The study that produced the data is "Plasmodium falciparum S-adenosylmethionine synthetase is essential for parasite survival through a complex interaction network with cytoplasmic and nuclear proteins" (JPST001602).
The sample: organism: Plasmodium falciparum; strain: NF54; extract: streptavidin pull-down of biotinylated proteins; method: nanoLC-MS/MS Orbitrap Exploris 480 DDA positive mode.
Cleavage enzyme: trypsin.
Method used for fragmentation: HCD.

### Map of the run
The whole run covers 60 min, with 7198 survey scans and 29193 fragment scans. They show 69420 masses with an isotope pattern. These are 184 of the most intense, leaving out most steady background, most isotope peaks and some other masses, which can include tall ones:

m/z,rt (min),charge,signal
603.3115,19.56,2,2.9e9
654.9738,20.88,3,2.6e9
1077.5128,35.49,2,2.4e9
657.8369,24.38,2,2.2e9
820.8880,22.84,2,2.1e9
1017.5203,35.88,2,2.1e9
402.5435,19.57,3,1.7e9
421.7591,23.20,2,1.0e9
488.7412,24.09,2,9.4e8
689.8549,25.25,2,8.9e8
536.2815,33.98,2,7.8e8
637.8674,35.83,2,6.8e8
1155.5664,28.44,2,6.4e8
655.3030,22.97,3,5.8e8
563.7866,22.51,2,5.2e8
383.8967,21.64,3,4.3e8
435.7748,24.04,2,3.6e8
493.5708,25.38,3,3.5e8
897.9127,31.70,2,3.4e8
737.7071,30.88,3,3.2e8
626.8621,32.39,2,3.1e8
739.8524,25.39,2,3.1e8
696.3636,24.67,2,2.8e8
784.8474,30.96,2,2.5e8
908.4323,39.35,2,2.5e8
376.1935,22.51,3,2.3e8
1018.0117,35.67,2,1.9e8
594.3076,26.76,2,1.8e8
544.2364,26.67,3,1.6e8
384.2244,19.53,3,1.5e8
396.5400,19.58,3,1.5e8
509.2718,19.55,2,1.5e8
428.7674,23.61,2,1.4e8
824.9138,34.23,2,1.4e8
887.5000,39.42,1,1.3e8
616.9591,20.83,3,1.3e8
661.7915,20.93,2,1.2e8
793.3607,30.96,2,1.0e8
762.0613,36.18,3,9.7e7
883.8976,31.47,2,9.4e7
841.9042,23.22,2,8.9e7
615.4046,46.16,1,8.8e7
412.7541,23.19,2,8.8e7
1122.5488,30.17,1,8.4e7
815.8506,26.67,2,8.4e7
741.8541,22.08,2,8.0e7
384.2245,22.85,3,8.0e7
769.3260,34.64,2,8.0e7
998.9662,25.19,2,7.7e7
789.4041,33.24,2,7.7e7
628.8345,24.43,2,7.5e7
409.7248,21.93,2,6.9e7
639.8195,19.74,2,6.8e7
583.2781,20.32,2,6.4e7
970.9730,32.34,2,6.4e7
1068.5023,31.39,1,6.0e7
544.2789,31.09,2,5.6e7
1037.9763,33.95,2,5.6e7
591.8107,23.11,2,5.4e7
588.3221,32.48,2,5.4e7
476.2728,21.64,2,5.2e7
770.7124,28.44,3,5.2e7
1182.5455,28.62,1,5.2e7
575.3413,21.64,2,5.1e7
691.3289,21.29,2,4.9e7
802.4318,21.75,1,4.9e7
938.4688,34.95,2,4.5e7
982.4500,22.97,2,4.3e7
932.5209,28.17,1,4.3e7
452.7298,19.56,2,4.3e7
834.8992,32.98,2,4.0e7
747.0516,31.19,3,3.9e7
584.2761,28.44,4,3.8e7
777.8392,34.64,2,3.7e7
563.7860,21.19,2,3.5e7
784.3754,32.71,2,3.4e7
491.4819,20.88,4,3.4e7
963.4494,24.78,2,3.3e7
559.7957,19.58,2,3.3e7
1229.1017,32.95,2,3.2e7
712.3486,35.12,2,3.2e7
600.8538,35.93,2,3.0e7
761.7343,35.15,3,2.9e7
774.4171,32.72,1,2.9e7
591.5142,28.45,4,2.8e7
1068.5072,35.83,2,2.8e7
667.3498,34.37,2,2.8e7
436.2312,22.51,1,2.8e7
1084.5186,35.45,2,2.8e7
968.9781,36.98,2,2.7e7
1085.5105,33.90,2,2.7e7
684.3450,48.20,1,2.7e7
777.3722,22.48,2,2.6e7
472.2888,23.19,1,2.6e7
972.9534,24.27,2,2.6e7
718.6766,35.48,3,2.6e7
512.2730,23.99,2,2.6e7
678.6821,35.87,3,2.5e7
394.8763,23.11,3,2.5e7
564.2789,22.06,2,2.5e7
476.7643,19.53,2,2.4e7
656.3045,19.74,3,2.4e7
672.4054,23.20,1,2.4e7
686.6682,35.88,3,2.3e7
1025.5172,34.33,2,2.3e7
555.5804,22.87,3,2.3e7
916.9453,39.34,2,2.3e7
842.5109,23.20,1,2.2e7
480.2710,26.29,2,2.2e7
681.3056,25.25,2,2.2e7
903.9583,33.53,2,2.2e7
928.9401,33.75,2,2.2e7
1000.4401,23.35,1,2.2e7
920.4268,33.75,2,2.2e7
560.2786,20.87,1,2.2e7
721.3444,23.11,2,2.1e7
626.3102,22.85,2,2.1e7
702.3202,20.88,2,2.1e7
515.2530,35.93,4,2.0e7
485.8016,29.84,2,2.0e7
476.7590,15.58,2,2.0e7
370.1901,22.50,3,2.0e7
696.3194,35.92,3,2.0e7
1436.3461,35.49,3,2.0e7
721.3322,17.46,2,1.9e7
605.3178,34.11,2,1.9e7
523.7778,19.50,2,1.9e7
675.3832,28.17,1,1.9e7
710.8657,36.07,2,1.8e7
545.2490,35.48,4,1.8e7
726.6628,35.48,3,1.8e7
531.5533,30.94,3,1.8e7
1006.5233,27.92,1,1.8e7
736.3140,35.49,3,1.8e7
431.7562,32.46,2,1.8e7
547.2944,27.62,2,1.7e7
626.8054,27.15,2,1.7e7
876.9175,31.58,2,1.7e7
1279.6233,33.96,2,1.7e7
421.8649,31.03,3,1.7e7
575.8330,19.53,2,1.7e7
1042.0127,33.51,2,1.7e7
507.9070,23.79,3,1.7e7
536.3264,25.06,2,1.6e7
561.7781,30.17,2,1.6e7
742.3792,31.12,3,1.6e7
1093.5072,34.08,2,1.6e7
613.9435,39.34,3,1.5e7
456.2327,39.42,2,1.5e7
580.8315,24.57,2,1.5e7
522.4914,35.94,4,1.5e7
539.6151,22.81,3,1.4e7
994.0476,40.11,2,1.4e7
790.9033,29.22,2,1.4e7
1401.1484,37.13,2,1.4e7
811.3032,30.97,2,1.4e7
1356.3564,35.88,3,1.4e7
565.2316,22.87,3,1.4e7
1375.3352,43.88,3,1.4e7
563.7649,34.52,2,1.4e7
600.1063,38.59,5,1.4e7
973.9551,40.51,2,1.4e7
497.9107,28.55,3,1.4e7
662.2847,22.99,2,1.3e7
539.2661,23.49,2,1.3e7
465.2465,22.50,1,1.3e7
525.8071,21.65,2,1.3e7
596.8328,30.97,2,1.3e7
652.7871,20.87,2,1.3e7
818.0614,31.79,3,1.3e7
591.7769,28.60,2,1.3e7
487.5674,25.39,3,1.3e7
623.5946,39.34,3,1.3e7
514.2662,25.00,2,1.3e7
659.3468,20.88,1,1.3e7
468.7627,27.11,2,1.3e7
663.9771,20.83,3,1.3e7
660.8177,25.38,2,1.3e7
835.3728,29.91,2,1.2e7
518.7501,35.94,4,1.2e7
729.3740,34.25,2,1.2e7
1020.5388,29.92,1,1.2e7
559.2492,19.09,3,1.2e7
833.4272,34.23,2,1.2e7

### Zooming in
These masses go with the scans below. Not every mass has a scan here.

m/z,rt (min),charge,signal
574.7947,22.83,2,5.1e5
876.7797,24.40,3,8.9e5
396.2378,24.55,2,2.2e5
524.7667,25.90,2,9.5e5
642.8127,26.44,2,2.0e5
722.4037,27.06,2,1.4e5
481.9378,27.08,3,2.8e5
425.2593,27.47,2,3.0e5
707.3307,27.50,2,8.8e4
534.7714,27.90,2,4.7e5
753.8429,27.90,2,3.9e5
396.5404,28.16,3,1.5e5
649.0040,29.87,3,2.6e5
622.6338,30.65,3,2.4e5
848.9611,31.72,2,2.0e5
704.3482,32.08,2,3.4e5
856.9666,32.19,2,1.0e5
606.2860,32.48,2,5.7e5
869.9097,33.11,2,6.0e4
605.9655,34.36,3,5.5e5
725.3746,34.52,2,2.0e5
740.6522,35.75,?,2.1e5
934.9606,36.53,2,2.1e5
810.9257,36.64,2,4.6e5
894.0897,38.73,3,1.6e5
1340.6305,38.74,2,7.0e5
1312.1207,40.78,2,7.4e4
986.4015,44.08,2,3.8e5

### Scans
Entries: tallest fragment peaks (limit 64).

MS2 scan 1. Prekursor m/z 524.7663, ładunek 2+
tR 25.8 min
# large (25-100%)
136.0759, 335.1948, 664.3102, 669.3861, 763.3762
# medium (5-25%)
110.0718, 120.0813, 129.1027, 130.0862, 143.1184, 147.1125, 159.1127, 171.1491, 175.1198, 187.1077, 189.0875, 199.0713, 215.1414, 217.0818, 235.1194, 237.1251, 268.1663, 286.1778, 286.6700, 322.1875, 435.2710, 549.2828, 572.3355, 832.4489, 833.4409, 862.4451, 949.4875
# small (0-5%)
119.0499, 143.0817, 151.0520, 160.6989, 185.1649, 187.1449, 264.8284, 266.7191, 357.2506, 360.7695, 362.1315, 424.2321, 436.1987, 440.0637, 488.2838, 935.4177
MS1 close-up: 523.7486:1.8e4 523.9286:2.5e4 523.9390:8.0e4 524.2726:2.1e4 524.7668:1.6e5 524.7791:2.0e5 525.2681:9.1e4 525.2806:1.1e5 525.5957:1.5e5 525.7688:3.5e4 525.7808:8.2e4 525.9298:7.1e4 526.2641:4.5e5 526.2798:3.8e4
Putative IDs:
- DTYPHLFR: 99%
Fragment annotation:
110.0718: imm(H)
120.0813: imm(F)
136.0759: imm(Y)
175.1198: y1
189.0875: a2
199.0713: b2-H2O
217.0818: b2
235.1194: PH internal
286.6700: y4++
322.1875: y2
335.1948: y5++
362.1315: b3-H2O
435.2710: y3
572.3355: y4
669.3861: y5
832.4489: y6

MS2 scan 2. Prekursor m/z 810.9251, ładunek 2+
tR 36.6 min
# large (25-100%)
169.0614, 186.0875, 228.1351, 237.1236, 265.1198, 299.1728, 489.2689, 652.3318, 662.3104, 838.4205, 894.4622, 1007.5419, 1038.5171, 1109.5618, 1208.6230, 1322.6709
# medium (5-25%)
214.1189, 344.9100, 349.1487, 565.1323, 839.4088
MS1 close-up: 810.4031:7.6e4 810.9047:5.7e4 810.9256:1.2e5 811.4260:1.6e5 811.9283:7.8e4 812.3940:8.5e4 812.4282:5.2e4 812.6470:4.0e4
Putative IDs:
- ANINVASIWYLDNK: 99%
Fragment annotation:
169.0614: b2-NH3
186.0875: b2
214.1189: NV internal
228.1351: NI internal
299.1728: b3
489.2689: y4
652.3318: y5
838.4205: y6
1038.5171: y8
1109.5618: y9
1208.6230: y10
1322.6709: y11

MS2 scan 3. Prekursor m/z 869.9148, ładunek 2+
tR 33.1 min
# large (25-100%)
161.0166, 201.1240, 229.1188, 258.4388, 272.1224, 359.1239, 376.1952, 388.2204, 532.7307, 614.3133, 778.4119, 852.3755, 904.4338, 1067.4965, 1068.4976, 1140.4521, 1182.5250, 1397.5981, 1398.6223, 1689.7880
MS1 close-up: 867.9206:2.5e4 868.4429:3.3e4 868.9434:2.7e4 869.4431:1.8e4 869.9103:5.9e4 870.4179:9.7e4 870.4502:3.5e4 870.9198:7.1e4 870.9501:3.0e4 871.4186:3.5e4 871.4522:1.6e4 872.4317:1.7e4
Putative IDs:
- DIIGGTDYWNDLSNR: 90%
Fragment annotation:
201.1240: a2
229.1188: b2
376.1952: y3
904.4338: y7
1067.4965: y8
1068.4976: y8 M+1
1182.5250: y9
1397.5981: y12

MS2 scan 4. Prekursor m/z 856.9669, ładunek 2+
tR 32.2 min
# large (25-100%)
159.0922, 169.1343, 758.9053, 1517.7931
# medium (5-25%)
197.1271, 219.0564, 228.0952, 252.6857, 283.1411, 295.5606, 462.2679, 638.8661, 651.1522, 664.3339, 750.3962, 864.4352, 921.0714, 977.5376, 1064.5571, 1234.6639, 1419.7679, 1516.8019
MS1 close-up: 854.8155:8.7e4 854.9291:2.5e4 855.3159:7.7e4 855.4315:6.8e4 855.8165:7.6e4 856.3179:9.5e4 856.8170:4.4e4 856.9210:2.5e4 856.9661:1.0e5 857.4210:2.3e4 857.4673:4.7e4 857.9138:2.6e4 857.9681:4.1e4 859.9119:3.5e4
Putative IDs: no confident match

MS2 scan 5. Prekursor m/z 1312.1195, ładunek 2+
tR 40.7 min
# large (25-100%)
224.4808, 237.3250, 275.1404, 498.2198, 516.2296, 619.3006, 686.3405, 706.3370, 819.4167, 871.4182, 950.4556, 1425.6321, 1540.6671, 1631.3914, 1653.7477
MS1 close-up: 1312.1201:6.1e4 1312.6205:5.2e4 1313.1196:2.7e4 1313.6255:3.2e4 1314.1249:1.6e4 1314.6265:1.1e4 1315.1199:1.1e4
Putative IDs:
- AEVTDVANAVLDGTDCVMLSGETAGGK: 90%
Fragment annotation:
498.2198: b5-H2O
516.2296: b5
619.3006: y7
686.3405: b7
706.3370: y8
819.4167: y9
871.4182: b9
950.4556: y10
1425.6321: y15
1540.6671: y16
1653.7477: y17

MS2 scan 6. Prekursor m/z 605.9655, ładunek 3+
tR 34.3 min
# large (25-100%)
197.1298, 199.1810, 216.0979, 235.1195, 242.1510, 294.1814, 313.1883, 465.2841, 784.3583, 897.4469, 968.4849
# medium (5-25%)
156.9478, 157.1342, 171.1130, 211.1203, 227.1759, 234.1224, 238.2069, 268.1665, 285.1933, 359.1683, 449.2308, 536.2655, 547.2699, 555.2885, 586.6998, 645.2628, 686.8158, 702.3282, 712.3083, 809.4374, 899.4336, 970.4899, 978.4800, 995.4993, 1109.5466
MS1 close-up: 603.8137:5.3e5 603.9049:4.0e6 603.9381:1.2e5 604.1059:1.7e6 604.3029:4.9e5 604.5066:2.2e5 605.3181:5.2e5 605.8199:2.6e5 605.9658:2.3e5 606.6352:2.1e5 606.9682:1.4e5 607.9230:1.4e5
Putative IDs: none found

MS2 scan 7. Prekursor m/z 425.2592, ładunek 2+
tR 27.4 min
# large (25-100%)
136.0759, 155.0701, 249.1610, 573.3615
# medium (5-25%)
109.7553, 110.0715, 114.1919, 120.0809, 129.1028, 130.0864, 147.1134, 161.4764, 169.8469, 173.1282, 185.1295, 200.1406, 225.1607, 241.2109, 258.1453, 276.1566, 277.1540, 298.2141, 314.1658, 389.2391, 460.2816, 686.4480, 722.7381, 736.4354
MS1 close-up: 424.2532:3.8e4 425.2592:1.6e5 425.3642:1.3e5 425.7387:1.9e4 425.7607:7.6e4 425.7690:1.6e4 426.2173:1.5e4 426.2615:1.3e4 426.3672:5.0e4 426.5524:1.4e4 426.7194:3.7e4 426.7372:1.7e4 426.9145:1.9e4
Putative IDs:
- YILAIEK: 99%
Fragment annotation:
129.1028: y1-H2O
130.0864: y1-NH3
136.0759: imm(Y)
147.1134: y1
185.1295: LA internal
249.1610: a2
258.1453: y2-H2O
276.1566: y2
277.1540: b2
298.2141: ILA internal
389.2391: y3
460.2816: y4
573.3615: y5
686.4480: y6

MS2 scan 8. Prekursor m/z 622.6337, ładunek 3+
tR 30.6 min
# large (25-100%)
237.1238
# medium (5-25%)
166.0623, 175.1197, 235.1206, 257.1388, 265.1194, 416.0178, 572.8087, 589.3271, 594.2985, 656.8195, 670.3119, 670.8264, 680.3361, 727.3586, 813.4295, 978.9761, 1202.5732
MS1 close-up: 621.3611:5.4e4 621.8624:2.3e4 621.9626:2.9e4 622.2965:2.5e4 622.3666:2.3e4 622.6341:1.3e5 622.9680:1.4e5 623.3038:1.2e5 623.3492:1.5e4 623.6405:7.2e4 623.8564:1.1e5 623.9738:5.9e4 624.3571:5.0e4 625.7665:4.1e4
Putative IDs: unknown

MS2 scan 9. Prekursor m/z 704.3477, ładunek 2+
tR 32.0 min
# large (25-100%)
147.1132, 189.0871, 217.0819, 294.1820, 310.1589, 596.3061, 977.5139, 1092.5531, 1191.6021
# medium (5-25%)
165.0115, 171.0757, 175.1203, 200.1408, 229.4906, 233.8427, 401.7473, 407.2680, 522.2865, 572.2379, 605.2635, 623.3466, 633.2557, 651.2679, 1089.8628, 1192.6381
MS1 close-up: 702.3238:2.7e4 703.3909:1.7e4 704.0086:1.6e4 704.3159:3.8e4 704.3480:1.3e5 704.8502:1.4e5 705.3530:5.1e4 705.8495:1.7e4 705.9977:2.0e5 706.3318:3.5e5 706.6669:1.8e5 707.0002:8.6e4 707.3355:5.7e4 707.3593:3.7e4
Putative IDs:
- SEVDK(+226.08)TDLFK: 90%
Fragment annotation:
147.1132: y1
189.0871: a2
217.0819: b2
294.1820: y2
407.2680: y3
522.2865: y4
596.3061: y8++
623.3466: y5
977.5139: y6
1092.5531: y7
1191.6021: y8

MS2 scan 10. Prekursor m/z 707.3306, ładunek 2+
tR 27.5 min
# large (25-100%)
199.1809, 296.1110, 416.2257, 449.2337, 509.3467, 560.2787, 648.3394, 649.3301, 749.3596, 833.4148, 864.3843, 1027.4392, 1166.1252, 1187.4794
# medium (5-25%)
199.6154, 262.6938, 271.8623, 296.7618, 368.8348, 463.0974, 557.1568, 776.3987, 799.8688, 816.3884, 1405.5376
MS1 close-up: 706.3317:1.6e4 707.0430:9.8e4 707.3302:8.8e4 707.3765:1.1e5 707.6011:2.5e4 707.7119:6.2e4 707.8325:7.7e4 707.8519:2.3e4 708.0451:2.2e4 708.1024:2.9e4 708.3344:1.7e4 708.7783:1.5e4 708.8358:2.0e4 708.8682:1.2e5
Putative IDs:
- LIC(+57.02)YDGFEPSGR: 90%
Fragment annotation:
199.1809: a2
416.2257: y4
749.3596: y7
864.3843: y8
1027.4392: y9
1187.4794: y10

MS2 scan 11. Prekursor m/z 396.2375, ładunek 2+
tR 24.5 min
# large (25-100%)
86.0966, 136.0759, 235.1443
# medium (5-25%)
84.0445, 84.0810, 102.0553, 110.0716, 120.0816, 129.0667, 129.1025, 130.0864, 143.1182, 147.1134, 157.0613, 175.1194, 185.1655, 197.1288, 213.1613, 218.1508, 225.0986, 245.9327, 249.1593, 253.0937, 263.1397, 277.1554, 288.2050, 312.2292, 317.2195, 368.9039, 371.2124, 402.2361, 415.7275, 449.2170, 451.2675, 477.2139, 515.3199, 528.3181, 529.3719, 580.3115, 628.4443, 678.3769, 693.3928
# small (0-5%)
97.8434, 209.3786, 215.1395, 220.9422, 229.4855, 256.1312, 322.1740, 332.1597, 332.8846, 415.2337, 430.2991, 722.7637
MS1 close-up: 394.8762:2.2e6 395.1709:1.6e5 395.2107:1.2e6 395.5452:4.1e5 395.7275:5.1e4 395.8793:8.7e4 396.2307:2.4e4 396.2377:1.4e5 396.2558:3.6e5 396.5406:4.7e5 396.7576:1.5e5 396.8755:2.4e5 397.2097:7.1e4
Putative IDs: no confident match

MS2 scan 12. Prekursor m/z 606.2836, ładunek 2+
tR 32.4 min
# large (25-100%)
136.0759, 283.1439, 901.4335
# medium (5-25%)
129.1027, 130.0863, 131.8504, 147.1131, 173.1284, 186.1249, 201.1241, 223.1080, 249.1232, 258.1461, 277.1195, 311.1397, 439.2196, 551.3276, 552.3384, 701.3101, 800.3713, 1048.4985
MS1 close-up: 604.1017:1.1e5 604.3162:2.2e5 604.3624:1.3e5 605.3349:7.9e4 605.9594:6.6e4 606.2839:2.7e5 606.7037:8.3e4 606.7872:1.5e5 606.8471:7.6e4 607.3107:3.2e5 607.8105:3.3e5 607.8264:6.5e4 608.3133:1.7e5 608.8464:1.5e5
Putative IDs:
- YFTVFDYEK: 99%
Fragment annotation:
129.1027: y1-H2O
130.0863: y1-NH3
136.0759: imm(Y)
147.1131: y1
173.1284: TV-CO internal
201.1241: TV internal
249.1232: FT internal
258.1461: y2-H2O
283.1439: a2
311.1397: b2
439.2196: y3
701.3101: y5
901.4335: y7
1048.4985: y8

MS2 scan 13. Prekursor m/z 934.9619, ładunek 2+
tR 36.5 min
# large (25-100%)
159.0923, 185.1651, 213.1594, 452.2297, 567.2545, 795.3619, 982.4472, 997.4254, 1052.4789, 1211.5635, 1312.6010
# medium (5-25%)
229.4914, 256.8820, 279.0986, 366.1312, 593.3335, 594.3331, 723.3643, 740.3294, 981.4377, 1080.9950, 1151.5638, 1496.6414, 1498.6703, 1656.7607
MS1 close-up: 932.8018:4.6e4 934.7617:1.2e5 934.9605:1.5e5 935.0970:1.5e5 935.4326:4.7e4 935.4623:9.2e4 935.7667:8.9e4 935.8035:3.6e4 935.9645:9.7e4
Putative IDs:
- VIGTWTTIC(+57.02)DEGFEIK: 90%
Fragment annotation:
159.0923: imm(W)
185.1651: a2
213.1594: b2
593.3335: y5
997.4254: y8
1211.5635: y10
1312.6010: y11
1498.6703: y12
1656.7607: y14

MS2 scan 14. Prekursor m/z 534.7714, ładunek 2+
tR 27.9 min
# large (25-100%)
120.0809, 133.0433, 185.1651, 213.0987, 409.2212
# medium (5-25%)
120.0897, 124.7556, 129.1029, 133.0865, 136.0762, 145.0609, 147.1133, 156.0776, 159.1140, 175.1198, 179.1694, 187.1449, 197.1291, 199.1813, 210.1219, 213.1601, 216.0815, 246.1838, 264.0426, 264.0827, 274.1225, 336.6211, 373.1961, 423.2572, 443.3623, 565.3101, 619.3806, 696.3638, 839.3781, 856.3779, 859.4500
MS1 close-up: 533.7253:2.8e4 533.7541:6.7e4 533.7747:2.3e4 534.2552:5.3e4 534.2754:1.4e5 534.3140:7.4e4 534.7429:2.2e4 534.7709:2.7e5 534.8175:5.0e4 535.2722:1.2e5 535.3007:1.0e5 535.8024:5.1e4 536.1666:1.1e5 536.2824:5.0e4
Putative IDs:
- VLC(+57.02)MGVPVGH: 99%
Fragment annotation:
133.0433: imm(C(cam))
156.0776: y1
185.1651: a2
213.0987: y2
213.1601: b2
373.1961: b3
409.2212: y4
565.3101: y6
856.3779: y8

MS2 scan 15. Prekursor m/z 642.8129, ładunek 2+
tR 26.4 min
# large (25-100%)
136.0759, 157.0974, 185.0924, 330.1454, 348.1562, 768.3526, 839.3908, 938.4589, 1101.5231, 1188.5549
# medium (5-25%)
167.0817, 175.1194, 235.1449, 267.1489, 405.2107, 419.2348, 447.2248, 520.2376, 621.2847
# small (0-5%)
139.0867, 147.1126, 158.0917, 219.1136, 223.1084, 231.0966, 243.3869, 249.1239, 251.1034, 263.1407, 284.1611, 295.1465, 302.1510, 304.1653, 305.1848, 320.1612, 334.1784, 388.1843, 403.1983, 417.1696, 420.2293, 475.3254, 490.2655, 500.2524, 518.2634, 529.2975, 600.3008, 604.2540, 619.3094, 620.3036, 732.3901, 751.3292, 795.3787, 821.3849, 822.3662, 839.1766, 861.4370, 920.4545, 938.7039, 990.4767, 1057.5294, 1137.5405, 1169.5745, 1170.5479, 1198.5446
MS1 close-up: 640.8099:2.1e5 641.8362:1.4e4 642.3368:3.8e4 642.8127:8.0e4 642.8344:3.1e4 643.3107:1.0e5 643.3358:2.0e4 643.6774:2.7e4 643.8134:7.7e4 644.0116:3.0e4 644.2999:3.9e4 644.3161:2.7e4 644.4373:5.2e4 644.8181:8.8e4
Putative IDs:
- FFEEIAQDTGK: 90%
Fragment annotation:
147.1126: y1
267.1489: a2
295.1465: b2
305.1848: y3
619.3094: y6
732.3901: y7
861.4370: y8
990.4767: y9
1137.5405: y10

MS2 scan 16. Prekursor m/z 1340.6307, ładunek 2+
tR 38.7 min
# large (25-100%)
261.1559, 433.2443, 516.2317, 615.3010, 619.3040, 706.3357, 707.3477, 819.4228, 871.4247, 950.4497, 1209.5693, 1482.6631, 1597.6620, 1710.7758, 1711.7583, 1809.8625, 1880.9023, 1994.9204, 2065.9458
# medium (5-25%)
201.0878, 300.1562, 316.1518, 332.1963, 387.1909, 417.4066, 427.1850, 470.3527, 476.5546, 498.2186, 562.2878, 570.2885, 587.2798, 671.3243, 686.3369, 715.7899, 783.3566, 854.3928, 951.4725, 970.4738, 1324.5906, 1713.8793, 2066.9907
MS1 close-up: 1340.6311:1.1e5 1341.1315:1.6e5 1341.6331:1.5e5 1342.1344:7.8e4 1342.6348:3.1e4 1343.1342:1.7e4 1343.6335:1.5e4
Against scan 5, the neutral mass is about 57.02 Da heavier. Recurring here: scan 5's b5, b7, b9, y7, y8, y9 and y10. Shifted by that mass: that scan's y15 to 1482.6631, y16 to 1597.6620, y17 to 1710.7758.
Putative IDs:
- AEVTDVANAVLDGTDC(+57.02)VMLSGETAGGK: 99%
Fragment annotation:
201.0878: b2
261.1559: y3
300.1562: b3
316.1518: VTD internal
332.1963: y4
387.1909: TDVA internal
433.2443: y5
498.2186: b5-H2O
516.2317: b5
562.2878: y6
615.3010: b6
619.3040: y7
686.3369: b7
706.3357: y8
783.3566: b8-NH3
819.4228: y9
854.3928: b9-NH3
871.4247: b9
950.4497: y10
970.4738: b10
1209.5693: y12
1324.5906: y13
1482.6631: y15
1597.6620: y16
1710.7758: y17
1809.8625: y18
1880.9023: y19
1994.9204: y20
2065.9458: y21

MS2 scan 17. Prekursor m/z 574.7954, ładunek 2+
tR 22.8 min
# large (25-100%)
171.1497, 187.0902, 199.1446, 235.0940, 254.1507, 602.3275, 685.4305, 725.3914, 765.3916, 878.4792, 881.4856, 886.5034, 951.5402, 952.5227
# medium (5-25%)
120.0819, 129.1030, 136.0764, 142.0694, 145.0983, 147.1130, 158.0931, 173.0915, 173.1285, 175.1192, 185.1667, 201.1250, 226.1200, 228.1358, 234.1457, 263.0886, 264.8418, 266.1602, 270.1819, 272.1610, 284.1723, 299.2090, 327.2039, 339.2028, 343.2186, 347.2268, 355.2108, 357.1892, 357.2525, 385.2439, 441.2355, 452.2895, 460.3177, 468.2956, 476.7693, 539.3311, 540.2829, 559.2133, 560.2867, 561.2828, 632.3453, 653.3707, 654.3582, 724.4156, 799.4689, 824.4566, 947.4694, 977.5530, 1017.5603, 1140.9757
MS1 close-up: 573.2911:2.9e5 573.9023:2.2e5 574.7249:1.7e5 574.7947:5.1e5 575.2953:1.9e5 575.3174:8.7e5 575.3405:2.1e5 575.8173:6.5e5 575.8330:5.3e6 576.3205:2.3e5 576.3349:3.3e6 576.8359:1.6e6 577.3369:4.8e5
Putative IDs:
- MMSNPQLISK: 99%
Fragment annotation:
129.1030: y1-H2O
147.1130: y1
234.1457: y2
235.0940: a2
263.0886: b2
343.2186: y6++
347.2268: y3
460.3177: y4
685.4305: y6
799.4689: y7
886.5034: y8

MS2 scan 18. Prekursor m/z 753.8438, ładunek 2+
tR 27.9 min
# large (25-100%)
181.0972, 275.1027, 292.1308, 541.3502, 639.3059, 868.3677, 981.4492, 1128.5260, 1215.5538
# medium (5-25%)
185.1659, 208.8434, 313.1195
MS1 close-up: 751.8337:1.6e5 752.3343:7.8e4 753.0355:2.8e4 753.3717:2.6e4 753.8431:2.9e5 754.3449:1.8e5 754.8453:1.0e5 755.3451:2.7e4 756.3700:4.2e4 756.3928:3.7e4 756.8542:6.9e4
Putative IDs:
- YQSFINDDETFK: 90%
Fragment annotation:
275.1027: b2-NH3
292.1308: b2
639.3059: b5
868.3677: b7
981.4492: y8
1128.5260: y9
1215.5538: y10

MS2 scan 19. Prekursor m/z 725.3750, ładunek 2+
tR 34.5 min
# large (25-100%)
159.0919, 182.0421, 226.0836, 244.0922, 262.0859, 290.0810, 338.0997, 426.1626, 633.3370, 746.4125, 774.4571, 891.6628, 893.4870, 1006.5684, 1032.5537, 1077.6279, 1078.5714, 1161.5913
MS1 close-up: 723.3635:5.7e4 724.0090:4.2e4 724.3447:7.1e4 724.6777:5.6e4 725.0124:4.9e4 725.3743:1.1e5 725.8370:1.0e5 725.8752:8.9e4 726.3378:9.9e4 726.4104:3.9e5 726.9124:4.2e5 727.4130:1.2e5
Putative IDs:
- ENEALFLQNFPK: 99%
Fragment annotation:
226.0836: b2-H2O
244.0922: b2
426.1626: b4-H2O
633.3370: y5
746.4125: y6
893.4870: y7
1006.5684: y8
1077.6279: y9

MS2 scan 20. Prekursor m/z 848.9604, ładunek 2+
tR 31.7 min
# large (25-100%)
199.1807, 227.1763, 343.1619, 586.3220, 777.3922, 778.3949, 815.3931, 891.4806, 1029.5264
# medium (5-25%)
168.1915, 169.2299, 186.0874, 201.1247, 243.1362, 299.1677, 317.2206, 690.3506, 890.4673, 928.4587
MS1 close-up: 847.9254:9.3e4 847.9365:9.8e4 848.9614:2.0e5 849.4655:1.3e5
Putative IDs:
- LIVENVTLNDPGDGLK: 90%
Fragment annotation:
199.1807: a2
201.1247: VT internal
227.1763: b2
317.2206: y3
343.1619: VEN internal
586.3220: y6
815.3931: y8
1029.5264: y10

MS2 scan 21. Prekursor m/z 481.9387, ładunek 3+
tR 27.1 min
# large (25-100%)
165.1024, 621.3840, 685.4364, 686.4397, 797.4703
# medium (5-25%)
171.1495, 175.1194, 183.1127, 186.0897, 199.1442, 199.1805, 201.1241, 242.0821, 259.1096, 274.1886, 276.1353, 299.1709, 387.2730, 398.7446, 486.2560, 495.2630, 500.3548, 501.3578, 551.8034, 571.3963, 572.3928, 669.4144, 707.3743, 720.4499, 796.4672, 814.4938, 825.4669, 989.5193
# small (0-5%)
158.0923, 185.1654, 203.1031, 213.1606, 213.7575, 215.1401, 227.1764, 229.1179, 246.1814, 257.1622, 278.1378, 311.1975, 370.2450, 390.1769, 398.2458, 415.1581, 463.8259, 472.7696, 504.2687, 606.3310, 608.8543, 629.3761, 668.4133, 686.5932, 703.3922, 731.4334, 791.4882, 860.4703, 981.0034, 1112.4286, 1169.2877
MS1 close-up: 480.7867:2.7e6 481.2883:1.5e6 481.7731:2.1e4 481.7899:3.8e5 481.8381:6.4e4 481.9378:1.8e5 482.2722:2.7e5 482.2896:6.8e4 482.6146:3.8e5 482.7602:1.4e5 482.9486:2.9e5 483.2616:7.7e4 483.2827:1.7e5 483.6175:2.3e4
Putative IDs:
- EVIIEEVKEEVK: 90%
Fragment annotation:
201.1241: a2
229.1179: b2
246.1814: y2
486.2560: y4-H2O
495.2630: y8++
504.2687: y4
551.8034: y9++
731.4334: y6
860.4703: y7
989.5193: y8
Probable co-eluting peptide: VVIDNNAVPHLVR [z=3] - y1 175.1194, b2 199.1442, y2 274.1886, y3 387.2730, y5 621.3840, y6 720.4499, y7 791.4882

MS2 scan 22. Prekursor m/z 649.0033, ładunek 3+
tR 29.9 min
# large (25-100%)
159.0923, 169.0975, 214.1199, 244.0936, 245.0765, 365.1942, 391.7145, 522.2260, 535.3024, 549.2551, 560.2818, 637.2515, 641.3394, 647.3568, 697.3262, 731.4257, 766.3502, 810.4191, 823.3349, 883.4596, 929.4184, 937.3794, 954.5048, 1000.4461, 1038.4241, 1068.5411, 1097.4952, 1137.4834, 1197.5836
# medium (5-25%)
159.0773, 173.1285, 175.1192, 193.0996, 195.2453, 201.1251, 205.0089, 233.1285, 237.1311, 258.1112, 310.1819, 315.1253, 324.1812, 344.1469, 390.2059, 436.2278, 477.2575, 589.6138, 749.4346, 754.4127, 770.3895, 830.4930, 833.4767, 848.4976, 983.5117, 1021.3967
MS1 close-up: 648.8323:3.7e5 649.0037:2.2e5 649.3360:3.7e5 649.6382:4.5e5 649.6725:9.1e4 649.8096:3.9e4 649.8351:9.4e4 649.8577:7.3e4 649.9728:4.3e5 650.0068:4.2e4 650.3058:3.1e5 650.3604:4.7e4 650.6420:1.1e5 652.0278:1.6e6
Putative IDs:
- VHQAVITVPAYFNDSQR: 99%
Fragment annotation:
175.1192: y1
237.1311: b2
365.1942: b3
390.2059: y3
436.2278: b4
535.3024: b5
549.2551: y9++
731.4257: b7-H2O
749.4346: b7
766.3502: y6
830.4930: b8-H2O
848.4976: b8
929.4184: y7
1000.4461: y8
1097.4952: y9

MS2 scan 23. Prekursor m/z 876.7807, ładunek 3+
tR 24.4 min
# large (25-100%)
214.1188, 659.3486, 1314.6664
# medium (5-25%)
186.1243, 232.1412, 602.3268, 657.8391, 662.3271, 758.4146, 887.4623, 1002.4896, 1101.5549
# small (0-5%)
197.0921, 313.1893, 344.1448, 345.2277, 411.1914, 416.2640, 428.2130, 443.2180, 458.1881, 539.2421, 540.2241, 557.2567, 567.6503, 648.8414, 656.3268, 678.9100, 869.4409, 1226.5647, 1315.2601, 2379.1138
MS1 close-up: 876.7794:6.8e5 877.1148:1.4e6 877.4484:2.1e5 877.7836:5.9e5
Putative IDs:
- NVTQNIQSTQLSSNINTNYVPHR: 60%
Fragment annotation:
186.1243: a2
197.0921: b2-NH3
214.1188: b2
443.2180: b4
557.2567: b5
657.8391: y11++
869.4409: y7-NH3
1314.6664: b12

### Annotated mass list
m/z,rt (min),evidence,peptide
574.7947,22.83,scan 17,MMSNPQLISK
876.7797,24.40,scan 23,NVTQNIQSTQLSSNINTNYVPHR (uncertain)
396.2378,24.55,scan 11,no label
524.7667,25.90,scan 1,DTYPHLFR
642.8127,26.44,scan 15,FFEEIAQDTGK
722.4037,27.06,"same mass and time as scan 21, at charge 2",EVIIEEVKEEVK
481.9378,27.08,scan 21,EVIIEEVKEEVK
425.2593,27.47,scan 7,YILAIEK
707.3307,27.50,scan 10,LIC(+57.02)YDGFEPSGR
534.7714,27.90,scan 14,VLC(+57.02)MGVPVGH
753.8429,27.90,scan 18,YQSFINDDETFK
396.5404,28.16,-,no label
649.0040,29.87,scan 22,VHQAVITVPAYFNDSQR
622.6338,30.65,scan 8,no label
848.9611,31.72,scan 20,LIVENVTLNDPGDGLK
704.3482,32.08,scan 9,SEVDK(+226.08)TDLFK
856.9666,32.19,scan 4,no label
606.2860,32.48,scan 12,YFTVFDYEK
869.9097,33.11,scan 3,DIIGGTDYWNDLSNR
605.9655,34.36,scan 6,no label
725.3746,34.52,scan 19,ENEALFLQNFPK
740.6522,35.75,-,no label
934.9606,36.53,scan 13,VIGTWTTIC(+57.02)DEGFEIK
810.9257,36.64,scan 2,ANINVASIWYLDNK
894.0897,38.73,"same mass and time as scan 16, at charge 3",AEVTDVANAVLDGTDC(+57.02)VMLSGETAGGK
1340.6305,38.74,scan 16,AEVTDVANAVLDGTDC(+57.02)VMLSGETAGGK
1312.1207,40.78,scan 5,AEVTDVANAVLDGTDCVMLSGETAGGK
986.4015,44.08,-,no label